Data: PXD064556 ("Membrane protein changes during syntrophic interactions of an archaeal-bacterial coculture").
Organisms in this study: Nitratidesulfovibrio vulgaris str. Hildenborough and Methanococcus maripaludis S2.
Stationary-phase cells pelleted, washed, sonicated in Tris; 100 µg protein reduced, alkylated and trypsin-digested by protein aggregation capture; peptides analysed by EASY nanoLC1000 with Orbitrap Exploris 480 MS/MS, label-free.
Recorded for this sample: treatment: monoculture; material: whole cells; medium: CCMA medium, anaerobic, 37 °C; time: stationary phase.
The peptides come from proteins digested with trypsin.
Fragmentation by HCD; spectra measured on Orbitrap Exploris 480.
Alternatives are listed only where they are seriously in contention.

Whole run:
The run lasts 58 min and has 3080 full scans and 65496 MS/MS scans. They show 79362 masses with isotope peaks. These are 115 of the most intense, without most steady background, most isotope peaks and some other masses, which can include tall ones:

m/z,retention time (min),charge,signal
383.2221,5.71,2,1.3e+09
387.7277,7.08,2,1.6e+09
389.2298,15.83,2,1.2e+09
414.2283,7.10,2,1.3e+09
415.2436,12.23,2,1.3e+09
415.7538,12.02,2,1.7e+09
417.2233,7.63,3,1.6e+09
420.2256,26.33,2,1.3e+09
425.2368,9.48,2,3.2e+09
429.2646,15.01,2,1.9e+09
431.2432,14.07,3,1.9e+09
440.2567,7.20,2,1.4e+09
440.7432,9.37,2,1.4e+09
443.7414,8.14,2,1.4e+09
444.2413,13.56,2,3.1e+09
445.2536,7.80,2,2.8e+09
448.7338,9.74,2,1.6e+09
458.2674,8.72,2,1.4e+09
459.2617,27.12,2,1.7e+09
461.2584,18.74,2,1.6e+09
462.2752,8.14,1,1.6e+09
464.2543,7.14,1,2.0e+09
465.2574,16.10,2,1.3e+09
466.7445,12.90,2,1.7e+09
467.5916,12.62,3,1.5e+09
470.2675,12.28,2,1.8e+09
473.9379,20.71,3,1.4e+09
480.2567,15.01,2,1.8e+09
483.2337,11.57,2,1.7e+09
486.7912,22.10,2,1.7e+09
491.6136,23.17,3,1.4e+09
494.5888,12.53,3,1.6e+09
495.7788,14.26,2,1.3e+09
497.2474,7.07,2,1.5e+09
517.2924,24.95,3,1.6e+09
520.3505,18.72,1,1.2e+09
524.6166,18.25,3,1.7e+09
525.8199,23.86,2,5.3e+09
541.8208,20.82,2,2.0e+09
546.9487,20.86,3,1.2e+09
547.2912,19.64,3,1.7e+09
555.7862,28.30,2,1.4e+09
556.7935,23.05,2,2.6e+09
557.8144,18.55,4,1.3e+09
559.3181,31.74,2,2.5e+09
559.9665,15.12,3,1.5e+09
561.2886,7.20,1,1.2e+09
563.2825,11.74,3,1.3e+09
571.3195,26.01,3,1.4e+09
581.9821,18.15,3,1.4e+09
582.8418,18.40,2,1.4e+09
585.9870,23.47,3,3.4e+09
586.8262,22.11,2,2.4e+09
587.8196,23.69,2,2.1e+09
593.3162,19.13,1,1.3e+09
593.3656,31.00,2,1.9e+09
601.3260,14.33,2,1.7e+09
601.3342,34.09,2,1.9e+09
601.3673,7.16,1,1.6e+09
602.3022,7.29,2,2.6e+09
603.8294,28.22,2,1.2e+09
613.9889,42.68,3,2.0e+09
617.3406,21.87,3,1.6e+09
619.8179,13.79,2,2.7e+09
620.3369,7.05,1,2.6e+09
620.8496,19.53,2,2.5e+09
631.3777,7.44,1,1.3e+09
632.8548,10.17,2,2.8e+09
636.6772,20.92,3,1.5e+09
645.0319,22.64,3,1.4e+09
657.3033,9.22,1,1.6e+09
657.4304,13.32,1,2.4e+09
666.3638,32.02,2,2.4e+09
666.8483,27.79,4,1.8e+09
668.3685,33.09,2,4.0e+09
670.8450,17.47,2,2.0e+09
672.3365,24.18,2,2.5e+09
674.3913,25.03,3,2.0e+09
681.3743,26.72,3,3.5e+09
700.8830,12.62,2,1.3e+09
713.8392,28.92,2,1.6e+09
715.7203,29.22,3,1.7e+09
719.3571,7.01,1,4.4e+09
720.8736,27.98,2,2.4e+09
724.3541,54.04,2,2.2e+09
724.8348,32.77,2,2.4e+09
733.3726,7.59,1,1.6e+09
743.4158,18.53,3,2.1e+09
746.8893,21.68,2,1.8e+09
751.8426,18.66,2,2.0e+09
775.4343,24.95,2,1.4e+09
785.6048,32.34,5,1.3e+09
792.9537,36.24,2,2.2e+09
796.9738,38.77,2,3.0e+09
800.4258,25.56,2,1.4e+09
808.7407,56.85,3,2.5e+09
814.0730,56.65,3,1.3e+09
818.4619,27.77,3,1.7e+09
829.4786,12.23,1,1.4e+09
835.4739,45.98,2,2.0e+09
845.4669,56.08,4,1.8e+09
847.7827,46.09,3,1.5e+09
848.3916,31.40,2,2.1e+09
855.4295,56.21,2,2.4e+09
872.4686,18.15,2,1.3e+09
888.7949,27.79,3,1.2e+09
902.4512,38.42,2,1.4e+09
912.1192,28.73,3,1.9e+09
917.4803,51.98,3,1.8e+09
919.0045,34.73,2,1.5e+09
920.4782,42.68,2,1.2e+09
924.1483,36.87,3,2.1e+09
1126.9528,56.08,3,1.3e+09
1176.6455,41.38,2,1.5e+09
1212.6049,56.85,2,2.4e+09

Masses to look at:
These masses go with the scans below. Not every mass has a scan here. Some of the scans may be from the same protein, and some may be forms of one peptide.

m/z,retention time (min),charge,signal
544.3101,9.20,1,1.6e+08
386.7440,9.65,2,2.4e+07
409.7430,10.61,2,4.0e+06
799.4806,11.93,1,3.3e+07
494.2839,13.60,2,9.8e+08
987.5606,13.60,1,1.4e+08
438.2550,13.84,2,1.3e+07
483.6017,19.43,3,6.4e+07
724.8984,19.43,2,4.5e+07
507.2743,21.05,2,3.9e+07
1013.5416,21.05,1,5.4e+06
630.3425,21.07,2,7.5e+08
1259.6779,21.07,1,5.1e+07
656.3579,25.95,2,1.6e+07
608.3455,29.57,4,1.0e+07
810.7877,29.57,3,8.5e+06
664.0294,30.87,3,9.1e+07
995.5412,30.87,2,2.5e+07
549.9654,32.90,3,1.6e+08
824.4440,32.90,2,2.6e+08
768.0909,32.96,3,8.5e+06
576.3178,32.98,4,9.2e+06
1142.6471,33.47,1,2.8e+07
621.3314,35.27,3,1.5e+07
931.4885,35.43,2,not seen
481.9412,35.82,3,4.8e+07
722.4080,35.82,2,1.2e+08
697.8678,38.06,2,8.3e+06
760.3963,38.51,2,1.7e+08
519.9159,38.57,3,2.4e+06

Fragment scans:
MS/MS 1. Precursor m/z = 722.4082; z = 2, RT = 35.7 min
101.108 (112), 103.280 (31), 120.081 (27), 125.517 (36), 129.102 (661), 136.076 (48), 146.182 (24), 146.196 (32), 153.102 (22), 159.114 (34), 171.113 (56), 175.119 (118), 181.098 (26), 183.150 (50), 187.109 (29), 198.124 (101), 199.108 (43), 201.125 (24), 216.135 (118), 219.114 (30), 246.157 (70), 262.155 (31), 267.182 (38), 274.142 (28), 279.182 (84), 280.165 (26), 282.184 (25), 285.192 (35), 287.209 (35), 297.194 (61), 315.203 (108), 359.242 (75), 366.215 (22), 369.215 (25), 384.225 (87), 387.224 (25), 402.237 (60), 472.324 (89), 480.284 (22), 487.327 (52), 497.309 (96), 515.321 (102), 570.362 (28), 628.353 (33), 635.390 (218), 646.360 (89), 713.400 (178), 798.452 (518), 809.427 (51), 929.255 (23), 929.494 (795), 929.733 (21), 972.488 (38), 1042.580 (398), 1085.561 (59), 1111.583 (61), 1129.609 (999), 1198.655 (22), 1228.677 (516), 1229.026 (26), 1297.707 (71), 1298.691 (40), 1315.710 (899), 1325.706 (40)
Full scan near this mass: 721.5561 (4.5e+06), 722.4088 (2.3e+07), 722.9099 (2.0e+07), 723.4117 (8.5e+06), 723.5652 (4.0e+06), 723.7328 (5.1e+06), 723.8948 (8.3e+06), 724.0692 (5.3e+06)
Fragment assignments: y1 175.119, y2 246.157, y3 359.242, y4 472.324, y5 635.390, y6 798.452, y7 929.494, y8 1042.580, y9 1129.609, y10 1228.677, y11 1315.710, b2 216.135, b3 315.203, b4 402.237, b5 515.321, b6 646.360, b7 809.427, b8 972.488, b10 1198.655, y11-H2O 1297.707, y11-NH3 1298.691, b2-H2O 198.124, b2-NH3 199.108, b3-H2O 297.194, b4-H2O 384.225, b5-H2O 497.309, b6-H2O 628.353, a1 101.108, a3 287.209, a5 487.327, p-H2O++ 713.400, int. SV-CO 159.114, int. SV 187.109, int. SL 201.125, int. SVS 274.142, int. SVSL 387.224, imm(Y) 136.076
Putative IDs:
1. KSVSLMYYLIAR | 99%

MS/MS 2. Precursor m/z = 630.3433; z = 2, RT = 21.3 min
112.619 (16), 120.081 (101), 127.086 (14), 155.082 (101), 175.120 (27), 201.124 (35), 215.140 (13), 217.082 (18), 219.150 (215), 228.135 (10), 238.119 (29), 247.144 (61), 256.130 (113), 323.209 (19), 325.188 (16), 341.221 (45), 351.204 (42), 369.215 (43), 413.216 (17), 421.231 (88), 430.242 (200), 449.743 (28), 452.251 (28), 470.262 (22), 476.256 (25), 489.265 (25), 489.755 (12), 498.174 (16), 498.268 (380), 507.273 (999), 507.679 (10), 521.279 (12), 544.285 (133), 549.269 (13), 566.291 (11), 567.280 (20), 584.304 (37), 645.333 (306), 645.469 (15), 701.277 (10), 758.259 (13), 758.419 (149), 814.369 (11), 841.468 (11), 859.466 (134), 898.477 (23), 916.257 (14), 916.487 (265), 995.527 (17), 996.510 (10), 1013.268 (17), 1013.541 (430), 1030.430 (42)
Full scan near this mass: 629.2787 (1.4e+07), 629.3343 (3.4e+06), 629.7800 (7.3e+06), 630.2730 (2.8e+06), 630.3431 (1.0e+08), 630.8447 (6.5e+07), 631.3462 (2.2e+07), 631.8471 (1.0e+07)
Fragment assignments: y1 175.120, y4 430.242, y5 544.285, y6 645.333, y7 758.419, y8 859.466, y9 916.487, y10 1013.541, y10++ 507.273, b2 247.144, y4-NH3 413.216, y8-H2O++ 421.231, y9-H2O 898.477, y9-H2O++ 449.743, y10-H2O 995.527, y10-H2O++ 498.268, b10-H2O 996.510, a2 219.150, int. PG-CO 127.086, int. PG 155.082, int. TL 215.140, int. PGT-H2O 238.119, int. PGT 256.130, int. PGTL 369.215, int. PGTLT 470.262, int. PGTLTN 584.304, imm(F) 120.081
Putative IDs:
1. FVPGTLTNPSAR | 99%

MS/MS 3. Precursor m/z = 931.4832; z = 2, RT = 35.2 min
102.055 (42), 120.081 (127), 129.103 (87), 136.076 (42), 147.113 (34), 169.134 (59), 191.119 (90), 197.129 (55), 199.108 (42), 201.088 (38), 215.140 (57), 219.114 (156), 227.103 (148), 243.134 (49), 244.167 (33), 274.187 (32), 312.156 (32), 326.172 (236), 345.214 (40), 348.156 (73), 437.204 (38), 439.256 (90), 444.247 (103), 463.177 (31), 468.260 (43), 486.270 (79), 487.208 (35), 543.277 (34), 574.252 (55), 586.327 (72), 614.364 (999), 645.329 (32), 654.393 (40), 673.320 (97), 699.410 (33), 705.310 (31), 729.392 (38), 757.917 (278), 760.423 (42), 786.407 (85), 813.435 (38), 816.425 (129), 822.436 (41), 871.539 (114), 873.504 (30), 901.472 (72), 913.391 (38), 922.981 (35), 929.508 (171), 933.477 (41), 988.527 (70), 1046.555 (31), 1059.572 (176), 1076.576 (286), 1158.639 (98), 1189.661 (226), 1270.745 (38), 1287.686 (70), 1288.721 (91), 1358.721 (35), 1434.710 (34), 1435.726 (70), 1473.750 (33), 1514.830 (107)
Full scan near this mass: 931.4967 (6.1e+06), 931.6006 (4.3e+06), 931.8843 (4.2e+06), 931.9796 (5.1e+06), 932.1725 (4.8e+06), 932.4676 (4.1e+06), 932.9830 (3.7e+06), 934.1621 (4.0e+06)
Fragment assignments: y1 147.113, y5 614.364, y6 729.392, y7 816.425, y8 929.508, y9 1076.576, y10 1189.661, y11 1288.721, y13 1514.830, y13++ 757.917, y14++ 822.436, b2 219.114, b3 348.156, b5 574.252, b6 673.320, b7 786.407, b8 933.477, b9 1046.555, y1-H2O 129.103, y10-H2O++ 586.327, y14-H2O++ 813.435, a2 191.119, a6 645.329, p-NH3++ 922.981, int. EP-CO 199.108, int. AE 201.088, int. EP 227.103, int. PEV 326.172, int. PEVL 439.256, int. DPRV 468.260, int. PEVLFL 699.410, imm(E) 102.055, imm(F) 120.081
Putative IDs:
1. FAEPEVLFLSDPRVDK | 90%
Another precursor seems to contribute: ELFDAEVADINTSITPK (2+, m/z 931.98): b2 243.134, y2 244.167, y3 345.214, b6 705.310, y7 760.423, y8 873.504, y9 988.527, y10 1059.572, y11 1158.639, y12 1287.686, y13 1358.721, y14 1473.750

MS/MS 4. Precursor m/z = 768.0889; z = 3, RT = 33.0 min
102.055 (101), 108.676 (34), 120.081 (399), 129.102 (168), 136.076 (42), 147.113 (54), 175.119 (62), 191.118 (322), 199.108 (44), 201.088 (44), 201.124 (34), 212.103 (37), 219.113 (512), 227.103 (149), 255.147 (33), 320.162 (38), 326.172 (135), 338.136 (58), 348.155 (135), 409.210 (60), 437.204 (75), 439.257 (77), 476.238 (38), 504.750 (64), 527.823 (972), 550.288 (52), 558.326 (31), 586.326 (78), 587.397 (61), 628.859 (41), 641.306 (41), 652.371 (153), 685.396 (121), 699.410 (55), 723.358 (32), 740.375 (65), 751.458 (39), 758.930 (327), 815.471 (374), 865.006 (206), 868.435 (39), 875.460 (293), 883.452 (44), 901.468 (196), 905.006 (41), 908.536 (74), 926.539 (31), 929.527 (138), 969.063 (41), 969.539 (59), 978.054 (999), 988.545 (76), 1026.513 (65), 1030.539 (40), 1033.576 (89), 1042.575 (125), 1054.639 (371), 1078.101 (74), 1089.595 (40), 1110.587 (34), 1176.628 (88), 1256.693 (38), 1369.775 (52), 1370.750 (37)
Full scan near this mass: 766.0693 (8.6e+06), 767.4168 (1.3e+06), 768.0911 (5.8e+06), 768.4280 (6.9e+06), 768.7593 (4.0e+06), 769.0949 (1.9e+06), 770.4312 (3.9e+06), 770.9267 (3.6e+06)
Against scan 3, this peptide measures about 440.29 Da heavier. Shared peaks include that scan's b2, b3 and y1. Shifted by that mass, divided by the ion's charge: scan 3's y5 to 1054.639 (y9 here), y7 to 1256.693 (y11 here), y8 to 1369.775 (y12 here), y13++ to 978.054 (y17++ here), y14++ to 1042.575 (y18++ here).
Fragment assignments: y1 147.113, y9 1054.639, y9++ 527.823, y11 1256.693, y11++ 628.859, y12 1369.775, y12++ 685.396, y13++ 758.930, y14++ 815.471, y15++ 865.006, y16++ 929.527, y17++ 978.054, y17+++ 652.371, y18++ 1042.575, y19++ 1078.101, b2 219.113, b3 348.155, y1-H2O 129.102, y17-NH3++ 969.539, y18-H2O++ 1033.576, a2 191.118, a3 320.162, int. EP-CO 199.108, int. AE 201.088, int. LS 201.124, int. EP 227.103, int. PEV 326.172, int. PEVL 439.257, int. PEVLF 586.326, int. PEVLFL 699.410, imm(E) 102.055, imm(F) 120.081
Putative IDs:
1. FAEPEVLFLSDPRVDKQALK | 99%
Another precursor seems to contribute: NPPNAFVQTGVSTIDGTNTLVR (3+, m/z 767.74): y1 175.119, b2 212.103, b6 641.306, b7 740.375, b8 868.435, y8 875.460, y9 988.545, y10 1089.595, y11 1176.628

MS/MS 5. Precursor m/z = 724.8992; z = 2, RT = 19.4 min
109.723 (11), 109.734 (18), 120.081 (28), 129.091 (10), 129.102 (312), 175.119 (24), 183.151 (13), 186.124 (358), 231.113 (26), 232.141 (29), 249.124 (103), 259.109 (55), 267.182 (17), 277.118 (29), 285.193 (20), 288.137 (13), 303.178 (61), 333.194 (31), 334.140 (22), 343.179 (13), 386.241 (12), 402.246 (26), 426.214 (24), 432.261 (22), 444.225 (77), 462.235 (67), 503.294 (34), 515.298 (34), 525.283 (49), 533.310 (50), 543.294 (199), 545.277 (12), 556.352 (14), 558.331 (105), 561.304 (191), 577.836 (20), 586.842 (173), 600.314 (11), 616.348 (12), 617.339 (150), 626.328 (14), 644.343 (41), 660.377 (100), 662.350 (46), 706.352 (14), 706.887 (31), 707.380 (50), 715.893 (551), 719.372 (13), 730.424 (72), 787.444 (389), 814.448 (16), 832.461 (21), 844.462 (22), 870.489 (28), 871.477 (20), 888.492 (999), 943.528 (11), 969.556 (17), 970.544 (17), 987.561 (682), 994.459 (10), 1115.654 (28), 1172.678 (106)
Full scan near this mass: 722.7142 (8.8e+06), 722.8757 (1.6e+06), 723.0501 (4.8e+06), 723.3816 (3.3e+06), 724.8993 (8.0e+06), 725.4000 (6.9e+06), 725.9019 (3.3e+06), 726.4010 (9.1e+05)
Fragment assignments: y1 175.119, y2 232.141, y3 303.178, y4 402.246, y5 503.294, y6 617.339, y7 730.424, y8 787.444, y9 888.492, y10 987.561, y11 1115.654, y11++ 558.331, y12 1172.678, y12++ 586.842, y13++ 660.377, b2 277.118, b3 334.140, b4 462.235, b5 561.304, b6 662.350, b7 719.372, b8 832.461, y6-NH3 600.314, y9-H2O 870.489, y10-H2O 969.556, y12-H2O++ 577.836, b2-H2O 259.109, b4-H2O 444.225, b5-H2O 543.294, b6-H2O 644.343, b8-H2O 814.448, a2 249.124, a5 533.310, p-H2O++ 715.893, int. GK 186.124, int. GKV 285.193, int. FGK 333.194, int. GKVT 386.241, int. FGKV 432.261, imm(F) 120.081
Putative IDs:
1. EFGKVTGINTVAGR | 99%

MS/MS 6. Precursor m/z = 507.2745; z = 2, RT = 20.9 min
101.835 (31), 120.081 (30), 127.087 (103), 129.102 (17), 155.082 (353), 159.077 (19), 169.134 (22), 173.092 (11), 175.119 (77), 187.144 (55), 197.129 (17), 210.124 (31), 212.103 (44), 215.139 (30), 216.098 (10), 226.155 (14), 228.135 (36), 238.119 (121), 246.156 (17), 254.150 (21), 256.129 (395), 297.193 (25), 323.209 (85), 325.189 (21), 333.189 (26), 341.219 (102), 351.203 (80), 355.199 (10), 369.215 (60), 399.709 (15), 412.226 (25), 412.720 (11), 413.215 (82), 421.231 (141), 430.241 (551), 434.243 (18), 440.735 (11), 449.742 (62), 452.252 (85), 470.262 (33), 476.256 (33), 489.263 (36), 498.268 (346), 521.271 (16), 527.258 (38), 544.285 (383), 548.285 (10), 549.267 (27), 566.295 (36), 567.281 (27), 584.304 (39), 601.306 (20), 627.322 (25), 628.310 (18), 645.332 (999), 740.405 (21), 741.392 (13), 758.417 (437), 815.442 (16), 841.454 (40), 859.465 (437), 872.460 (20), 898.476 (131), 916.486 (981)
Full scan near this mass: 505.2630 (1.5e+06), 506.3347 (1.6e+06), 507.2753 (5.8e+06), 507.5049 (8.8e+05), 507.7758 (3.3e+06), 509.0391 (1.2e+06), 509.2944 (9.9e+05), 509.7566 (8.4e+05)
Against scan 2, the neutral mass is about 246.14 Da lighter. The two peak together, so the shorter may have broken off the longer in the ion source. Shared peaks include that scan's y1, y4, y5, y6, y7, y8 and y9.
Fragment assignments: y1 175.119, y2 246.156, y3 333.189, y4 430.241, y5 544.285, y6 645.332, y7 758.417, y8 859.465, y9 916.486, b2 155.082, b3 256.129, b4 369.215, b5 470.262, b6 584.304, y4-H2O 412.226, y4-NH3 413.215, y5-NH3 527.258, y6-H2O 627.322, y6-NH3 628.310, y7-H2O 740.405, y7-NH3 741.392, y8-H2O 841.454, y8-H2O++ 421.231, y9-H2O 898.476, y9-H2O++ 449.742, b3-H2O 238.119, b4-H2O 351.203, b5-H2O 452.252, b6-H2O 566.295, b6-NH3 567.281, a2 127.087, a3 228.135, a4 341.219, p-H2O++ 498.268, int. GT 159.077, int. TL-CO 187.144, int. TL-H2O 197.129, int. NP 212.103, int. TL 215.139, int. TN 216.098
Putative IDs:
1. PGTLTNPSAR | 99%

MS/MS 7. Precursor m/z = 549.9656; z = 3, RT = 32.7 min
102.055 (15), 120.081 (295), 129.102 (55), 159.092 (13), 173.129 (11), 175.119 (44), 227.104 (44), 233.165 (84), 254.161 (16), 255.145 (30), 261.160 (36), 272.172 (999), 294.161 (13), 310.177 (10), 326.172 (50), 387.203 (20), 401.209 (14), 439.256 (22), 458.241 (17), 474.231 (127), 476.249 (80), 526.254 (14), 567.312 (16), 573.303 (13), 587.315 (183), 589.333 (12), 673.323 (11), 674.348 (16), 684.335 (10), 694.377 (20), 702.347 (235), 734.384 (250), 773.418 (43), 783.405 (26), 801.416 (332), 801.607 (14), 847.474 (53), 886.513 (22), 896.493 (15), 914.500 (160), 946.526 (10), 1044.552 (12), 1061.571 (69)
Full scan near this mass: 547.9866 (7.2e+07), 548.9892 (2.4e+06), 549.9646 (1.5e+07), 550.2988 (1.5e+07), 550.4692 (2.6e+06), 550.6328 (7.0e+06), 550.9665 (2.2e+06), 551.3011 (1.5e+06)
Fragment assignments: y1 175.119, y2 272.172, y3 387.203, y4 474.231, y5 587.315, y5++ 294.161, y6 734.384, y7 847.474, b4 476.249, b5 573.303, b6 702.347, b7 801.416, b7++ 401.209, b8 914.500, b9 1061.571, y2-H2O 254.161, y2-NH3 255.145, b4-H2O 458.241, b6-H2O 684.335, b7-H2O 783.405, b8-H2O 896.493, a6 674.348, a7 773.418, int. EP 227.104, int. LF-CO 233.165, int. LF 261.160, int. PEV 326.172, int. PEVL 439.256, imm(E) 102.055, imm(F) 120.081
Putative IDs:
1. KFAEPEVLFLSDPR | 99%

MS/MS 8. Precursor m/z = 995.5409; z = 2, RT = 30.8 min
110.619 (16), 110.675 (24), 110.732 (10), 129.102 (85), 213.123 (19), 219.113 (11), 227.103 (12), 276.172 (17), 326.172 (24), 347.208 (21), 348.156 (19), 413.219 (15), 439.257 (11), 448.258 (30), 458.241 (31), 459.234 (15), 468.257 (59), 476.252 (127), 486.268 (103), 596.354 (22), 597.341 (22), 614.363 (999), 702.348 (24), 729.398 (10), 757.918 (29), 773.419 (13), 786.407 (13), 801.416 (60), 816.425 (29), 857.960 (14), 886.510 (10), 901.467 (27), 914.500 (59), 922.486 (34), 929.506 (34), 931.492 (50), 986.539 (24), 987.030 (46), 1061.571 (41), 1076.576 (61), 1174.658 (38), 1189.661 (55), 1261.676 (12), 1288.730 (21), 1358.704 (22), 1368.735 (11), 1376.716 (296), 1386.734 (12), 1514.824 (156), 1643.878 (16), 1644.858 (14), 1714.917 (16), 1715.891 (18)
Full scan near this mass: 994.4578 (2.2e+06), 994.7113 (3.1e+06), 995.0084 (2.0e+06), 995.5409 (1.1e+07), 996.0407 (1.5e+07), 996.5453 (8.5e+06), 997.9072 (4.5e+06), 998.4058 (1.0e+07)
Compared with scan 3, the neutral mass is about 128.12 Da heavier. Recurring here: that scan's y6, y7, y8, y9, y10, y11, y13 and y13++. Moved by the same mass: that scan's b8 to 1061.571 (b9 here), b9 to 1174.658 (b10 here).
Fragment assignments: y5 614.363, y6 729.398, y7 816.425, y8 929.506, y9 1076.576, y10 1189.661, y11 1288.730, y13 1514.824, y13++ 757.918, y14 1643.878, y15 1714.917, y15++ 857.960, y16++ 931.492, b2 276.172, b3 347.208, b4 476.252, b6 702.348, b7 801.416, b8 914.500, b9 1061.571, b10 1174.658, b11 1261.676, b12 1376.716, b16++ 922.486, y1-H2O 129.102, y5-H2O 596.354, y5-NH3 597.341, b4-H2O 458.241, b12-H2O 1358.704, a4 448.258, a7 773.419, a8 886.510, p-H2O++ 986.539, p-NH3++ 987.030, int. FA 219.113, int. EP 227.103, int. PEV 326.172, int. FAE 348.156, int. PEVL 439.257, int. DPRV 468.257
Putative IDs:
1. KFAEPEVLFLSDPRVDK | 99%

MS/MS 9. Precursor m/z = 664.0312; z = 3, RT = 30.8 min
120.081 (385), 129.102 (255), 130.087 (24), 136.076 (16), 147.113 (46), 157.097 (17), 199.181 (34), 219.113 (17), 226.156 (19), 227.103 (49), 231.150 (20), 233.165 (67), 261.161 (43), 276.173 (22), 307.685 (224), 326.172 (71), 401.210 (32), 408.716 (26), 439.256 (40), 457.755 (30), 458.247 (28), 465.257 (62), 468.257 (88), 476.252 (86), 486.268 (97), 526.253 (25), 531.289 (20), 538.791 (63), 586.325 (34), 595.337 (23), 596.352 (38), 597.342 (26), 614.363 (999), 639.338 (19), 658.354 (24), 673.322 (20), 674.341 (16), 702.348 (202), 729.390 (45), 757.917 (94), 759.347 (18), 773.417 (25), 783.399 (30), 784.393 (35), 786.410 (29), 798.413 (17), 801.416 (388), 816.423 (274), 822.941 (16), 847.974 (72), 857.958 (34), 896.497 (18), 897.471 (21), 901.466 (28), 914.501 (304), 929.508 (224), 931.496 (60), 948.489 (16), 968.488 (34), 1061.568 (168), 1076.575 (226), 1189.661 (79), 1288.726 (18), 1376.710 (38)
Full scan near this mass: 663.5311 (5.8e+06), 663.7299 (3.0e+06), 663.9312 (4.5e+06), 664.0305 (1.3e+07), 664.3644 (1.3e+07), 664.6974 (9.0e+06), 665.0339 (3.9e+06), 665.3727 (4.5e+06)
Same neutral mass as scan 8, in a different charge state and at about the same time. Shared peaks include scan 8's y7, y8, y9, y10, y11, y13++, y15++ and y16++.
Fragment assignments: y1 147.113, y5 614.363, y5++ 307.685, y6 729.390, y7 816.423, y7++ 408.716, y8 929.508, y8++ 465.257, y9 1076.575, y9++ 538.791, y10 1189.661, y10++ 595.337, y11 1288.726, y13++ 757.917, y15++ 857.958, y16++ 931.496, b2 276.173, b4 476.252, b6 702.348, b7 801.416, b7++ 401.210, b8 914.501, b8++ 457.755, b9 1061.568, b9++ 531.289, b12 1376.710, y1-H2O 129.102, y1-NH3 130.087, y5-H2O 596.352, y5-NH3 597.342, y7-H2O 798.413, y10-H2O++ 586.325, b7-H2O 783.399, b7-NH3 784.393, b8-H2O 896.497, b8-NH3 897.471, a7 773.417, p-NH3+++ 658.354, int. FA 219.113, int. EP 227.103, int. LF-CO 233.165, int. LF 261.161, int. PEV 326.172, int. PEVL 439.256, int. DPRV 468.257, imm(F) 120.081
Putative IDs:
1. KFAEPEVLFLSDPRVDK | 99%

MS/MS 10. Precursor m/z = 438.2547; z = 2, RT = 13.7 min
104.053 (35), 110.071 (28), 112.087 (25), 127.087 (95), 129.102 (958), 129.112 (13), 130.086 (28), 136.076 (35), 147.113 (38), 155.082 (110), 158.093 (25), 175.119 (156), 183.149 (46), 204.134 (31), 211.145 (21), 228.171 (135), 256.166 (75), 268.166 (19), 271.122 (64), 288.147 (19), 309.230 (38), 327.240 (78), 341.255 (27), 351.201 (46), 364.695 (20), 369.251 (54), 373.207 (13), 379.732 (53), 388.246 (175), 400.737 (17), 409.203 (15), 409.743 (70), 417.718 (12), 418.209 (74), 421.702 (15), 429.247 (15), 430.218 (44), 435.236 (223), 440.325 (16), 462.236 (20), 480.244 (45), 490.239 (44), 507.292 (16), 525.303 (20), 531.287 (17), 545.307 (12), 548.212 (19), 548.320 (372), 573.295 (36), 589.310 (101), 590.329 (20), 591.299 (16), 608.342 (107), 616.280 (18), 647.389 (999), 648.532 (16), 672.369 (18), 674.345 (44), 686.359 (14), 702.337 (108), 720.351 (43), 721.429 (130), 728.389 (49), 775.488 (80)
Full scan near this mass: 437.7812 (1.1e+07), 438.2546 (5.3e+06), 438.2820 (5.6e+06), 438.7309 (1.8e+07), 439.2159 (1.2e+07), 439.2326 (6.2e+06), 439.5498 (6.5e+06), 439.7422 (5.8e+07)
Fragment assignments: y1 147.113, y2 204.134, y3 351.201, y4 480.244, y5 608.342, y6 721.429, y7++ 409.743, b2 155.082, b3 268.166, b5 525.303, b6 672.369, y1-H2O 129.102, y1-NH3 130.086, y4-H2O 462.236, y5-H2O 590.329, y7-H2O++ 400.737, b5-H2O 507.292, a2 127.087, p-H2O++ 429.247
Putative IDs:
1. GPLKEFGK | 99%

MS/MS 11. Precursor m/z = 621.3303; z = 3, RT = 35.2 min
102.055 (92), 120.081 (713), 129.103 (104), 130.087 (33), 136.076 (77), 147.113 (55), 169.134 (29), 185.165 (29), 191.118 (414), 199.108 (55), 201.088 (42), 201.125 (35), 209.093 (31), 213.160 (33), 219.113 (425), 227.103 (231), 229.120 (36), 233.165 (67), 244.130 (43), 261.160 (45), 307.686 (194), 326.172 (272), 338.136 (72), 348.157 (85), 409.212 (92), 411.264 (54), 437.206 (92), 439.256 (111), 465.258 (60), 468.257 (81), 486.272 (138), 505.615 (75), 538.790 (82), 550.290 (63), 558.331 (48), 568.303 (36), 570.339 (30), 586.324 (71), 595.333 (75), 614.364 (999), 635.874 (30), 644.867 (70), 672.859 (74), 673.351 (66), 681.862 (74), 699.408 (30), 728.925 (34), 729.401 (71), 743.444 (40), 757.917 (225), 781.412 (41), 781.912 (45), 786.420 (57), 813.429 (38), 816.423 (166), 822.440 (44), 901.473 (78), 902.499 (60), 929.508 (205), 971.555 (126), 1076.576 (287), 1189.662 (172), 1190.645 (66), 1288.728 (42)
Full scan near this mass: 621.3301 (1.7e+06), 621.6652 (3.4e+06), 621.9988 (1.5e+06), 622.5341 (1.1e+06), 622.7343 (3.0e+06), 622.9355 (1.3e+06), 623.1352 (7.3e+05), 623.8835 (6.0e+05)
The same neutral mass as scan 3, in a different charge state and at about the same time. Recurring here: that scan's y5, y7, y8, y9, y10, y11, y13++ and y14++.
Fragment assignments: y1 147.113, y5 614.364, y5++ 307.686, y7 816.423, y8 929.508, y8++ 465.258, y9 1076.576, y9++ 538.790, y10 1189.662, y10++ 595.333, y11 1288.728, y11++ 644.867, y13++ 757.917, y13+++ 505.615, y14++ 822.440, b2 219.113, b3 348.157, y1-H2O 129.103, y1-NH3 130.087, y2-H2O 244.130, y10-H2O++ 586.324, y14-H2O++ 813.429, a2 191.118, int. VL-CO 185.165, int. EP-CO 199.108, int. AE 201.088, int. LS 201.125, int. EP-H2O 209.093, int. VL 213.160, int. EP 227.103, int. EV 229.120, int. LF-CO 233.165, int. LF 261.160, int. PEV 326.172, int. PEVL 439.256, int. DPRV 468.257, int. PEVLFL 699.408, imm(E) 102.055, imm(F) 120.081
Putative IDs:
1. FAEPEVLFLSDPRVDK | 99%

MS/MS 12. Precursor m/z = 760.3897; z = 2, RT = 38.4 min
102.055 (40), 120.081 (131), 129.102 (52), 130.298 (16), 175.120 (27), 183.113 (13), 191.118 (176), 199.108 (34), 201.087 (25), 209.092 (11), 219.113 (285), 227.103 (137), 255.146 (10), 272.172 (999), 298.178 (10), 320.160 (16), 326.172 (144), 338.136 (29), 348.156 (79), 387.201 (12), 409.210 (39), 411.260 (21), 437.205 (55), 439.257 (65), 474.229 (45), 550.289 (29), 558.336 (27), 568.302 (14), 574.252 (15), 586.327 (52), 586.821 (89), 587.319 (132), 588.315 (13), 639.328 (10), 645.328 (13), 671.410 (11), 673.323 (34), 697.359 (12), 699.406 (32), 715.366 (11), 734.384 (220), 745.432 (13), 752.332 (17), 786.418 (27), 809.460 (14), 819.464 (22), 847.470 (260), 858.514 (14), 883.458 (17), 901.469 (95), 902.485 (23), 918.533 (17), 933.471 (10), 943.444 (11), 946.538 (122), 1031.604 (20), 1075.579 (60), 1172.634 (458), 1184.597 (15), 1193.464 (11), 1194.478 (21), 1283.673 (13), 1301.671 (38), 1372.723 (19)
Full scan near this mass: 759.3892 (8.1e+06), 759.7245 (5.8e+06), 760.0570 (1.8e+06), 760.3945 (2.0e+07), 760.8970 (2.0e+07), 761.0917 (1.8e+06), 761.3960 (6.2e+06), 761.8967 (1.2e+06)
Compared with scan 7, the neutral mass is about 128.11 Da lighter. The peaks in common include that scan's y1, y2, y3, y4, y5, y6 and y7. Moved by the same mass: scan 7's b9 to 933.471 (b8 here).
Fragment assignments: y1 175.120, y2 272.172, y3 387.201, y4 474.229, y5 587.319, y6 734.384, y7 847.470, y8 946.538, y9 1075.579, y10 1172.634, y10++ 586.821, y11 1301.671, y12 1372.723, b2 219.113, b3 348.156, b5 574.252, b6 673.323, b8 933.471, y2-NH3 255.146, y11-H2O 1283.673, a2 191.118, a3 320.160, a6 645.328, int. EP-CO 199.108, int. AE 201.087, int. EP-H2O 209.092, int. EP 227.103, int. PEV 326.172, int. PEVL 439.257, int. PEVLF 586.327, int. PEVLFL 699.406, imm(E) 102.055, imm(F) 120.081
Putative IDs:
1. FAEPEVLFLSDPR | 90%

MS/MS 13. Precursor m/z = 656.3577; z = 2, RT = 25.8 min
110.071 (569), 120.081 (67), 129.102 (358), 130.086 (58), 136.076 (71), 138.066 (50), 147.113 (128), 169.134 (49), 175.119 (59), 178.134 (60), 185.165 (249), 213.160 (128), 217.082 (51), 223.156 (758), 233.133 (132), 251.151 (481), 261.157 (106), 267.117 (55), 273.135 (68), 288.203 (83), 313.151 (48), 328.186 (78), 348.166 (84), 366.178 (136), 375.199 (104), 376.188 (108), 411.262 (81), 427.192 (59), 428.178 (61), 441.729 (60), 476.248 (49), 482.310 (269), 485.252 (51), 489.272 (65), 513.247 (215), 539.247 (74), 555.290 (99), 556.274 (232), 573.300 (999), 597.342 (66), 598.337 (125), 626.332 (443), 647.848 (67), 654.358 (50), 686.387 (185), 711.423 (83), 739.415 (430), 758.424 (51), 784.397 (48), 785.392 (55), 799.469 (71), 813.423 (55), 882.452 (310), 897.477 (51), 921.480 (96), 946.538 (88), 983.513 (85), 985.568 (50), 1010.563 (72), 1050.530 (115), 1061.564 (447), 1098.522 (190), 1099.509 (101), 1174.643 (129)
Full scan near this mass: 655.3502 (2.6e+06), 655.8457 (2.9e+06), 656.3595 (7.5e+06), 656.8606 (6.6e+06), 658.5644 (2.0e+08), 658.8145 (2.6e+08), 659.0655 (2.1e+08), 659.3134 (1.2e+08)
Fragment assignments: y1 147.113, y2 261.157, y3 375.199, y4 476.248, y5 573.300, y6 686.387, y7 799.469, y8 946.538, y9 1061.564, y10 1174.643, b2 251.151, b3 366.178, b4 513.247, b5 626.332, b6 739.415, y1-H2O 129.102, y1-NH3 130.086, y5-H2O 555.290, y5-NH3 556.274, b3-H2O 348.166, a2 223.156, a4 485.252, a5 598.337, a6 711.423, p-NH3++ 647.848, int. PTN 313.151, int. IDF 376.188, int. PTNN 427.192, int. IDFI 489.272, imm(H) 110.071, imm(F) 120.081
Putative IDs:
1. HIDFIIPTNNK | 99%

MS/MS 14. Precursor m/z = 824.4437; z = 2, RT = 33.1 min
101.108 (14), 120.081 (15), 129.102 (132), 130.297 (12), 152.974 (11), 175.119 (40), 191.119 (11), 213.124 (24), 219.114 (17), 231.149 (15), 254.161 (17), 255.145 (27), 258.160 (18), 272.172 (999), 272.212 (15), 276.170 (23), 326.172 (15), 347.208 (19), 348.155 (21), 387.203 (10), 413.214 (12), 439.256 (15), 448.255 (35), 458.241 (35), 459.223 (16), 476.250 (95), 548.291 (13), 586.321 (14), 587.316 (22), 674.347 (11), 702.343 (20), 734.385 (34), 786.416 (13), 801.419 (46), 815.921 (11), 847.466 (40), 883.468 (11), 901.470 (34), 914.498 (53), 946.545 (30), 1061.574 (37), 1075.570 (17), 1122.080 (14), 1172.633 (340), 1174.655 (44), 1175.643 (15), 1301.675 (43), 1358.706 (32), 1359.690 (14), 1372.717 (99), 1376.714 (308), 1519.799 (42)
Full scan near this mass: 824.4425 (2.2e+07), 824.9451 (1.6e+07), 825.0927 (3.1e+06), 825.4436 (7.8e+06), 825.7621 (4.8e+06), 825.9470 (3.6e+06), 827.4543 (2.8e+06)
Same neutral mass as scan 7, at another charge and at about the same time. The peaks in common include that scan's b8, b9, y1, y2, y3, y5, y6 and y7.
Fragment assignments: y1 175.119, y2 272.172, y3 387.203, y5 587.316, y6 734.385, y7 847.466, y8 946.545, y9 1075.570, y10 1172.633, y11 1301.675, y12 1372.717, y13 1519.799, b2 276.170, b3 347.208, b4 476.250, b6 702.343, b7 801.419, b8 914.498, b9 1061.574, b10 1174.655, b12 1376.714, y2-H2O 254.161, y2-NH3 255.145, b2-H2O 258.160, b4-H2O 458.241, b4-NH3 459.223, b12-H2O 1358.706, b12-NH3 1359.690, a1 101.108, a4 448.255, a6 674.347, p-NH3++ 815.921, int. FA-CO 191.119, int. FA 219.114, int. PEV 326.172, int. FAE 348.155, int. PEVL 439.256, int. PEVLF 586.321, imm(F) 120.081
Putative IDs:
1. KFAEPEVLFLSDPR | 99%

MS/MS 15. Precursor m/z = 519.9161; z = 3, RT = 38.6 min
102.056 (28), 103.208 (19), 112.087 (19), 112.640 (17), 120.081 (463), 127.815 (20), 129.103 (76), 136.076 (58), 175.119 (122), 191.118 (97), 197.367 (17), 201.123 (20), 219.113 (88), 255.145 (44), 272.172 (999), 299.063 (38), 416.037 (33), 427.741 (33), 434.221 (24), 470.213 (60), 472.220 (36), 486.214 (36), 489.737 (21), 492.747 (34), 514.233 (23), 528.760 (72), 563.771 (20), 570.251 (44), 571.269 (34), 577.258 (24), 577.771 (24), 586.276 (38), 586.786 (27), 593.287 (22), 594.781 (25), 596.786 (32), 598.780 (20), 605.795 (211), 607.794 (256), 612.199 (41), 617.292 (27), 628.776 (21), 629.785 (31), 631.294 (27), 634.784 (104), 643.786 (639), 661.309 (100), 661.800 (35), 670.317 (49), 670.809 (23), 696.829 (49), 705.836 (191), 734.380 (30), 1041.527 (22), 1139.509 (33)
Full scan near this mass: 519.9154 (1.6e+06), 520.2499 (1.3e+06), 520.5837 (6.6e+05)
Against scan 12, this peptide measures about 37.96 Da heavier. The peaks in common include that scan's b2, y1, y2 and y6. Moved by the same mass, divided by the ion's charge: scan 12's b5 to 612.199, y10++ to 605.795.
Fragment assignments: y1 175.119, y2 272.172, y6 734.380, y10++ 605.795, y11++ 670.317, y12++ 705.836, b2 219.113, b5 612.199, y2-NH3 255.145, y10-H2O++ 596.786, y11-H2O++ 661.309, y11-NH3++ 661.800, y12-H2O++ 696.829, a2 191.118, p-NH3+++ 514.233, int. LS 201.123, imm(E) 102.056, imm(R-NH3) 112.087, imm(F) 120.081
Putative IDs:
1. FAEPEVLFLSDPR plus a calcium ion in place of two protons (+37.947 Da), site not determined | 90%

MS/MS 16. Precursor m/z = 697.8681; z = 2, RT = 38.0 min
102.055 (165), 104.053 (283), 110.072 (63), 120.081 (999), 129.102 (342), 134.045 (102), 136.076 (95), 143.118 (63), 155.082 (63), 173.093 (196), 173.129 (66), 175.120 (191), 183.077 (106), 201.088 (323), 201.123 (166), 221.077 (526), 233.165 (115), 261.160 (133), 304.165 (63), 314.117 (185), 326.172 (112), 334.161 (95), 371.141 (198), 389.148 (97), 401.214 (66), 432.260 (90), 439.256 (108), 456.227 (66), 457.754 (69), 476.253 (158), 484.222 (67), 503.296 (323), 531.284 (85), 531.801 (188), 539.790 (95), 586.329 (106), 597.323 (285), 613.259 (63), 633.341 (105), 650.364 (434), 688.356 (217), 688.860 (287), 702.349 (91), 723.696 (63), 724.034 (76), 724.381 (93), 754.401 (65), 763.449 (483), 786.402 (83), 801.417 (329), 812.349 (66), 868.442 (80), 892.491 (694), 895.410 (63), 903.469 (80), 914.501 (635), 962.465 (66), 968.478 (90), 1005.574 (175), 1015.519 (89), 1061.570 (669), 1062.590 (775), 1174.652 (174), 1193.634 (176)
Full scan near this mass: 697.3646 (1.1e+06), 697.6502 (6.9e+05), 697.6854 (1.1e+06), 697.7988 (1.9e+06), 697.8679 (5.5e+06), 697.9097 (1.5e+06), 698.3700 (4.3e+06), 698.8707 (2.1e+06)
Relative to scan 14, the neutral mass is about 253.15 Da lighter. Recurring here: that scan's b4, b6, b7, b8, b9 and b10. Shifted by that mass: that scan's y5 to 334.161 (y3 here).
Fragment assignments: y1 134.045, y2 221.077, y3 334.161, b4 476.253, b6 702.349, b7 801.417, b7++ 401.214, b8 914.501, b8++ 457.754, b9 1061.570, b9++ 531.284, b10 1174.652, p-H2O++ 688.860, int. PEV 326.172, int. PEVL 439.256, int. PEVLF 586.329, imm(E) 102.055, imm(F) 120.081
Putative IDs:
1. KFAEPEVLFLSD | 99%

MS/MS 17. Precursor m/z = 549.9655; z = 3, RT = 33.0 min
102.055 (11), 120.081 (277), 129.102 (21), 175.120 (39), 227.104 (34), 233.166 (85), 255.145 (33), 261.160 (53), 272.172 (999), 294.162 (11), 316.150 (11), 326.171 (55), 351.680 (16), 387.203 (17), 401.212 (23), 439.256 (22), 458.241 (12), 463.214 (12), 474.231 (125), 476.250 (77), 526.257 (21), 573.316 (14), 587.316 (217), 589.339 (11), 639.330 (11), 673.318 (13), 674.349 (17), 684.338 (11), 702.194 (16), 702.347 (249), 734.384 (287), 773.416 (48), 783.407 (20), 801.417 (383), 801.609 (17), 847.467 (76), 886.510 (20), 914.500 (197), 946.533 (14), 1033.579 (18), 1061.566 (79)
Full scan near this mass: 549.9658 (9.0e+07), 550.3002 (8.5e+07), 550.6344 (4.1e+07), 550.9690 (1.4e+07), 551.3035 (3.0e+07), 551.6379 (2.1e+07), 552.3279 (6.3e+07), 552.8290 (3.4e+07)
Same precursor as scan 7 and at about the same time. Shared peaks include that scan's y1, y2, y3, y4, y5, y5++, y6 and y7.
Fragment assignments: y1 175.120, y2 272.172, y3 387.203, y4 474.231, y5 587.316, y5++ 294.162, y6 734.384, y7 847.467, y8 946.533, b4 476.250, b6 702.347, b6++ 351.680, b7 801.417, b7++ 401.212, b8 914.500, b9 1061.566, y2-NH3 255.145, b4-H2O 458.241, b6-H2O 684.338, b7-H2O 783.407, a6 674.349, a7 773.416, a8 886.510, a9 1033.579, int. EP 227.104, int. LF-CO 233.166, int. LF 261.160, int. LSD 316.150, int. PEV 326.171, int. PEVL 439.256, imm(E) 102.055, imm(F) 120.081
Putative IDs:
1. KFAEPEVLFLSDPR | 99%

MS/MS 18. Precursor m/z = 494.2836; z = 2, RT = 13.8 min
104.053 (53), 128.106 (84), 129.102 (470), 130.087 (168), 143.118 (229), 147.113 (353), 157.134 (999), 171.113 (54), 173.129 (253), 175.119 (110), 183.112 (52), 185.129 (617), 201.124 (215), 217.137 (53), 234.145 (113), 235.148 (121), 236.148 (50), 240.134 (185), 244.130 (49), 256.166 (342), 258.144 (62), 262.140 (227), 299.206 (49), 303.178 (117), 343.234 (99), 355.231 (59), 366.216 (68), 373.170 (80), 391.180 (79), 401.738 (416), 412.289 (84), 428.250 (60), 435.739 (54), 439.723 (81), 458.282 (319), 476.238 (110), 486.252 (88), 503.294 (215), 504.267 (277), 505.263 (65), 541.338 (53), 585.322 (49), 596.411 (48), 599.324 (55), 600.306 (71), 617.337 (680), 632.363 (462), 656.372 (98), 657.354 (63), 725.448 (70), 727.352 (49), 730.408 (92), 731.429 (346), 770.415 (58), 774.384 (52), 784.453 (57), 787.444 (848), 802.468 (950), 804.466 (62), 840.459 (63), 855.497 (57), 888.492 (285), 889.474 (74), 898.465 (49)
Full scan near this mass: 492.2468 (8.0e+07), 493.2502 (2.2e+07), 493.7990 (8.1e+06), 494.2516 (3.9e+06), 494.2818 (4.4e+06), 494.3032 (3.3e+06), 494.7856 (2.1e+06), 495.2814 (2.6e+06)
Against scan 5, this peptide measures about 461.23 Da lighter. Recurring here: that scan's y1, y3, y5, y6, y8 and y9. Shifted by that mass: scan 5's b6 to 201.124 (b2 here), b7 to 258.144 (b3 here).
Fragment assignments: y1 175.119, y3 303.178, y5 503.294, y6 617.337, y8 787.444, y9 888.492, b2 201.124, b3 258.144, y6-H2O 599.324, y6-NH3 600.306, y8-NH3 770.415, y9-H2O++ 435.739, b2-H2O 183.112, b3-H2O 240.134, a2 173.129, int. INTV 428.250
Putative IDs:
1. VTGINTVAGR | 99%
Another precursor seems to contribute: ALAVKIEDK (2+, m/z 493.80): y1 147.113, b2 185.129, b3 256.166, y2 262.140, y3 391.180, y4 504.267, b6 596.411, y5 632.363, y6 731.429, y7 802.468

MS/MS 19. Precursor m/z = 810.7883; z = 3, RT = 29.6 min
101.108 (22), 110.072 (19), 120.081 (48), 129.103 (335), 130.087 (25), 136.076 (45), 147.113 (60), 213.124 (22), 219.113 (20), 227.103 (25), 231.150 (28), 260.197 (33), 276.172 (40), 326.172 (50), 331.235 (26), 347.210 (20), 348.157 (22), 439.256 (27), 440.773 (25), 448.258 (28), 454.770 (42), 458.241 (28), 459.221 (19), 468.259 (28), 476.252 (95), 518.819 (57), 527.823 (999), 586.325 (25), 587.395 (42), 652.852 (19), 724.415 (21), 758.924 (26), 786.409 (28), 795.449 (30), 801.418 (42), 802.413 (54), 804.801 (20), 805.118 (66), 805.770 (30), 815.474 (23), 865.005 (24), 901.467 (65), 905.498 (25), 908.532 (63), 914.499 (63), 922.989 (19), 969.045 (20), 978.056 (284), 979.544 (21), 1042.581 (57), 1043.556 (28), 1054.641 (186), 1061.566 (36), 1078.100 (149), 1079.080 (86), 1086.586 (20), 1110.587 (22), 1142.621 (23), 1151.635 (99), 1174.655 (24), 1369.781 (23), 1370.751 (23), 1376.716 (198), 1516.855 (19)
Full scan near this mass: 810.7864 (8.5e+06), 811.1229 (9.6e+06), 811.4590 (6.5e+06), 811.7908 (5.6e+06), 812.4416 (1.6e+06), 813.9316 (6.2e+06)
Compared with scan 4, the neutral mass is about 128.10 Da heavier. The peaks in common include scan 4's y9++, y12, y13++, y14++, y15++, y17++, y18++ and y19++. Shifted by that mass: scan 4's b2 to 347.210 (b3 here), b3 to 476.252 (b4 here).
Fragment assignments: y1 147.113, y2 260.197, y3 331.235, y5 587.395, y9 1054.641, y9++ 527.823, y12 1369.781, y13 1516.855, y13++ 758.924, y14++ 815.474, y15++ 865.005, y17++ 978.056, y18++ 1042.581, y19++ 1078.100, y20++ 1151.635, b2 276.172, b3 347.210, b4 476.252, b7 801.418, b8 914.499, b9 1061.566, b10 1174.655, b12 1376.716, b20++ 1142.621, y1-H2O 129.103, y1-NH3 130.087, y9-H2O++ 518.819, y17-H2O++ 969.045, b4-H2O 458.241, b4-NH3 459.221, b9-H2O 1043.556, a1 101.108, a4 448.258, p-NH3+++ 805.118, int. FA 219.113, int. EP 227.103, int. PEV 326.172, int. FAE 348.157, int. PEVL 439.256, int. DPRV 468.259, int. PEVLF 586.325, int. PRVDKQ 724.415, imm(F) 120.081
Putative IDs:
1. KFAEPEVLFLSDPRVDKQALK | 99%

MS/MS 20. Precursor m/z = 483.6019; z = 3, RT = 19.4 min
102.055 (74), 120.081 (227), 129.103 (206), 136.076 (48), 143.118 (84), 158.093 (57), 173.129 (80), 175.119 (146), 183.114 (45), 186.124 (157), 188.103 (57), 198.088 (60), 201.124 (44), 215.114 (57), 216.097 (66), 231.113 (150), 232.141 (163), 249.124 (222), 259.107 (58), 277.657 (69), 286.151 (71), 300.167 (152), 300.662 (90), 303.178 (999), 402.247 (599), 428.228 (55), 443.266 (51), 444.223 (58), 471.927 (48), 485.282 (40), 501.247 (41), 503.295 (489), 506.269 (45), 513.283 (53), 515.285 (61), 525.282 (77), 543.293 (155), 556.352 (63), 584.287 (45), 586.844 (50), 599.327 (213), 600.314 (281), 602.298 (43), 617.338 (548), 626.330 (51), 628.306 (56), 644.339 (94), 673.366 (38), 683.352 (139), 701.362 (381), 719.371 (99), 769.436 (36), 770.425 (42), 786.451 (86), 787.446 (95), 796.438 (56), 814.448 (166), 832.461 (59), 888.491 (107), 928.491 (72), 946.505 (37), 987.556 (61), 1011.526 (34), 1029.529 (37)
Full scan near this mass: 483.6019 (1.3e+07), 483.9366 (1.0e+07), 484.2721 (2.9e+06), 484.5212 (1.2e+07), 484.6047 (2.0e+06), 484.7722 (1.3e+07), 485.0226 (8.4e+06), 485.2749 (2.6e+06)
Same neutral mass as scan 5, at another charge and at about the same time. The peaks in common include scan 5's y3, y4, y5, y6, y8, y9, y10 and y12++.
Fragment assignments: y1 175.119, y2 232.141, y3 303.178, y4 402.247, y5 503.295, y6 617.338, y8 787.446, y9 888.491, y10 987.556, y12++ 586.844, b7 719.371, b8 832.461, b9 946.505, y1-NH3 158.093, y2-NH3 215.114, y3-NH3 286.151, y5-H2O 485.282, y6-H2O 599.327, y6-NH3 600.314, y6-H2O++ 300.167, y6-NH3++ 300.662, y8-H2O 769.436, b2-H2O 259.107, b4-H2O 444.223, b5-H2O 543.293, b6-H2O 644.339, b7-H2O 701.362, b8-H2O 814.448, b9-H2O 928.491, b10-H2O 1029.529, a1 102.055, a2 249.124, int. VT-CO 173.129, int. VT-H2O 183.114, int. GK 186.124, int. NT-CO 188.103, int. NT-H2O 198.088, int. VT 201.124, int. NT 216.097, imm(F) 120.081
Putative IDs:
1. EFGKVTGINTVAGR | 99%

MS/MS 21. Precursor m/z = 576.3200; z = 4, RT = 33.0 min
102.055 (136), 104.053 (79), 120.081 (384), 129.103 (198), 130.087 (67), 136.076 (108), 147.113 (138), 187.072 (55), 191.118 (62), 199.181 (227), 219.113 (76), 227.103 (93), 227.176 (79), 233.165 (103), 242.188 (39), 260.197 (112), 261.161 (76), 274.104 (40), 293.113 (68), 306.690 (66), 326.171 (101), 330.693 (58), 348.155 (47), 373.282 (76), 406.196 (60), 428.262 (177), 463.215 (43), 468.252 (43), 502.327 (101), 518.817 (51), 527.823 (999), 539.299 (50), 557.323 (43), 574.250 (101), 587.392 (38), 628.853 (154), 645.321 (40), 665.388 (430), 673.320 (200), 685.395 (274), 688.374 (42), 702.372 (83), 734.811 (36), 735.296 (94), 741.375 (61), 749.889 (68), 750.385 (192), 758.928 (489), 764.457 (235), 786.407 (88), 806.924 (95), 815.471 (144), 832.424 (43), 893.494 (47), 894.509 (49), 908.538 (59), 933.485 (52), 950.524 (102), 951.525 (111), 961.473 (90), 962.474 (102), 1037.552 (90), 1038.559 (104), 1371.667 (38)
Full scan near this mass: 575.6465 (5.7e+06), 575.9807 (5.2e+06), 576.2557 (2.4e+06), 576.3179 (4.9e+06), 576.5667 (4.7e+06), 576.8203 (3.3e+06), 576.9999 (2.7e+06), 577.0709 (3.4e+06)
The same neutral mass as scan 4, in a different charge state and at about the same time. Recurring here: that scan's b2, b3, y1, y9++, y11++, y12++, y13++ and y14++.
Fragment assignments: y1 147.113, y2 260.197, y5 587.392, y9++ 527.823, y11++ 628.853, y12++ 685.395, y13++ 758.928, y14++ 815.471, b2 219.113, b3 348.155, b5 574.250, b6 673.320, b7 786.407, y1-H2O 129.103, y1-NH3 130.087, y2-H2O 242.188, y9-H2O++ 518.817, a2 191.118, a6 645.321, int. EP 227.103, int. LF-CO 233.165, int. LF 261.161, int. PEV 326.171, imm(E) 102.055, imm(F) 120.081
Putative IDs:
1. FAEPEVLFLSDPRVDKQALK | 99%
Another precursor seems to contribute: IIKDSMSGEVYELLK (3+, m/z 575.65): b2 227.176, y3 373.282, y4 502.327, y5 665.388, b6 688.374, y6 764.457, b8 832.424, y7 893.494, y8 950.524, b9 961.473, y9 1037.552

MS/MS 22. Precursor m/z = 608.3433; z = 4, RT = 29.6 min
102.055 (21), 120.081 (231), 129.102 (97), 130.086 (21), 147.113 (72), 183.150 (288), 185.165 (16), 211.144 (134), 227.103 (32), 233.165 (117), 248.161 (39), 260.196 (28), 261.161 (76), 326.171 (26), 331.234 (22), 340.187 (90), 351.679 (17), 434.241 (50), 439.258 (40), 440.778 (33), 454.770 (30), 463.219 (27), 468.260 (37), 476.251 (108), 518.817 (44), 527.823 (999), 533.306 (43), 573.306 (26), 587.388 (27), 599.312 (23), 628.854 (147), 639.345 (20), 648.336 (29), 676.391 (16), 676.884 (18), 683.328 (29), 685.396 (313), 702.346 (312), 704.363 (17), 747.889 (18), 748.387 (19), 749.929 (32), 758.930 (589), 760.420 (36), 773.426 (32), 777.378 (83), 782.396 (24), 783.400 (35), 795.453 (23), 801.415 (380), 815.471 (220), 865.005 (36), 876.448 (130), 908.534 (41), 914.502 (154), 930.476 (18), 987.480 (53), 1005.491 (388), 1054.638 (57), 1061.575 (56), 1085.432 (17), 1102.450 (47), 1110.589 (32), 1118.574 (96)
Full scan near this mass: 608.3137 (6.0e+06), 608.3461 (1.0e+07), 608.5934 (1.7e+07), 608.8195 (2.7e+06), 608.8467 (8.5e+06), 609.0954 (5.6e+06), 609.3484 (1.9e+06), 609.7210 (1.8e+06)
Same neutral mass as scan 19, in a different charge state and at about the same time. Recurring here: that scan's y2, y3, y5, y9, y9++, y13++, y14++ and y15++.
Fragment assignments: y1 147.113, y2 260.196, y3 331.234, y5 587.388, y9 1054.638, y9++ 527.823, y11++ 628.854, y12++ 685.396, y13++ 758.930, y14++ 815.471, y15++ 865.005, b4 476.251, b5 573.306, b6 702.346, b6++ 351.679, b7 801.415, b8 914.502, b9 1061.575, y1-H2O 129.102, y1-NH3 130.086, y9-H2O++ 518.817, y12-H2O++ 676.391, y12-NH3++ 676.884, y13-H2O++ 749.929, b7-H2O 783.400, a7 773.426, int. EP 227.103, int. LF-CO 233.165, int. LF 261.161, int. PEV 326.171, int. PEVL 439.258, int. FLSD 463.219, int. DPRV 468.260, imm(E) 102.055, imm(F) 120.081
Putative IDs:
1. KFAEPEVLFLSDPRVDKQALK | 99%

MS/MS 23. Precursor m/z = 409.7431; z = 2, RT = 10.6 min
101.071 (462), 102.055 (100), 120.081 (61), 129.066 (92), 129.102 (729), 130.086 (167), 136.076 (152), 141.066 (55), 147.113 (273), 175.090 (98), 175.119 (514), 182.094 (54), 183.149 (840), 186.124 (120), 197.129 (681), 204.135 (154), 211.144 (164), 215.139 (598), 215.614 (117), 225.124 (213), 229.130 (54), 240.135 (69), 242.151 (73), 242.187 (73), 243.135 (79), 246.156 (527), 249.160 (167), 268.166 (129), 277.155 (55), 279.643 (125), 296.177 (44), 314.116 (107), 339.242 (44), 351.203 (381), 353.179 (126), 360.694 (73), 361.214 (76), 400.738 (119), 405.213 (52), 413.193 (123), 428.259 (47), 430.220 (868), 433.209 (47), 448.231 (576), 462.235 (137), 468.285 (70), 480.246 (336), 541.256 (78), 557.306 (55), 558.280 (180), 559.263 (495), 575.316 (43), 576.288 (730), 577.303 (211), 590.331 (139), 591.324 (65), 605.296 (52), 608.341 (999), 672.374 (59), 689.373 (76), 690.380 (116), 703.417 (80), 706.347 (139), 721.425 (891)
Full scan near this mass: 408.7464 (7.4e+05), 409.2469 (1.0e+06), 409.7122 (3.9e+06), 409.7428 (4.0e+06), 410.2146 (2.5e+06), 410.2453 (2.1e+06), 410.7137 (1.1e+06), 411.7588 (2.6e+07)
Against scan 10, this peptide measures about 57.02 Da lighter. Shared peaks include scan 10's y1, y2, y3, y4, y5 and y6. Moved by the same mass: that scan's b3 to 211.144 (b2 here), b5 to 468.285 (b4 here).
Fragment assignments: y1 147.113, y2 204.135, y3 351.203, y4 480.246, y5 608.341, y6 721.425, y6++ 361.214, b2 211.144, b3 339.242, b4 468.285, b6 672.374, y1-H2O 129.102, y1-NH3 130.086, y2-H2O 186.124, y4-H2O 462.235, y5-H2O 590.331, y6-H2O 703.417, a2 183.149, p-H2O++ 400.738, int. KEF 405.213, imm(E) 102.055, imm(F) 120.081
Putative IDs:
1. PLKEFGK | 99%

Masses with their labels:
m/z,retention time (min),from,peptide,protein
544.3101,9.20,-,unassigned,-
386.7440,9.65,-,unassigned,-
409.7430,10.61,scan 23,PLKEFGK,rps2
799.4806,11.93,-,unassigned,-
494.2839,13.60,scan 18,VTGINTVAGR,rps2
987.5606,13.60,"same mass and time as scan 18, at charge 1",VTGINTVAGR,rps2
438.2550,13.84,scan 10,GPLKEFGK,rps2
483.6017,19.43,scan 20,EFGKVTGINTVAGR,rps2
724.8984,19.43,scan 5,EFGKVTGINTVAGR,rps2
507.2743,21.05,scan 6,PGTLTNPSAR,rps2
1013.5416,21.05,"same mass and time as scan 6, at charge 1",PGTLTNPSAR,rps2
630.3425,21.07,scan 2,FVPGTLTNPSAR,rps2
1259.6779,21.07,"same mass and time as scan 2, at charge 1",FVPGTLTNPSAR,rps2
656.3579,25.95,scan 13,HIDFIIPTNNK,rps2
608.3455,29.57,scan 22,KFAEPEVLFLSDPRVDKQALK,rps2
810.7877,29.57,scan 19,KFAEPEVLFLSDPRVDKQALK,rps2
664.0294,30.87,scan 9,KFAEPEVLFLSDPRVDK,rps2
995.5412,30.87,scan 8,KFAEPEVLFLSDPRVDK,rps2
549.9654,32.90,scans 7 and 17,KFAEPEVLFLSDPR,rps2
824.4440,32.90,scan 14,KFAEPEVLFLSDPR,rps2
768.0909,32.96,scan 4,FAEPEVLFLSDPRVDKQALK,rps2
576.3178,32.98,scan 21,FAEPEVLFLSDPRVDKQALK,rps2
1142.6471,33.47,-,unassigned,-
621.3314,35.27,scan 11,FAEPEVLFLSDPRVDK,rps2
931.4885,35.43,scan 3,FAEPEVLFLSDPRVDK,rps2
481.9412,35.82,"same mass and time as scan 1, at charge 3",KSVSLMYYLIAR,rps2
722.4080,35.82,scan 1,KSVSLMYYLIAR,rps2
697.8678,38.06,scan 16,KFAEPEVLFLSD,rps2
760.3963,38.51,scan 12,FAEPEVLFLSDPR,rps2
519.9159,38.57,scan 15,FAEPEVLFLSDPR with a calcium ion in place of two protons (+37.947 Da); the site is not settled,rps2

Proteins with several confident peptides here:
- Scans 1, 2, 3, 4, 5, 6, 7, 8, 9, 10, 11, 12, 13, 14, 15, 16, 17, 18, 19, 20, 21, 22 and 23: 15 peptides of Small ribosomal subunit protein uS2 (rps2, Q6LZG2). These scans cover residues 79-129, 150-160 and 163-174 of its 220 residues.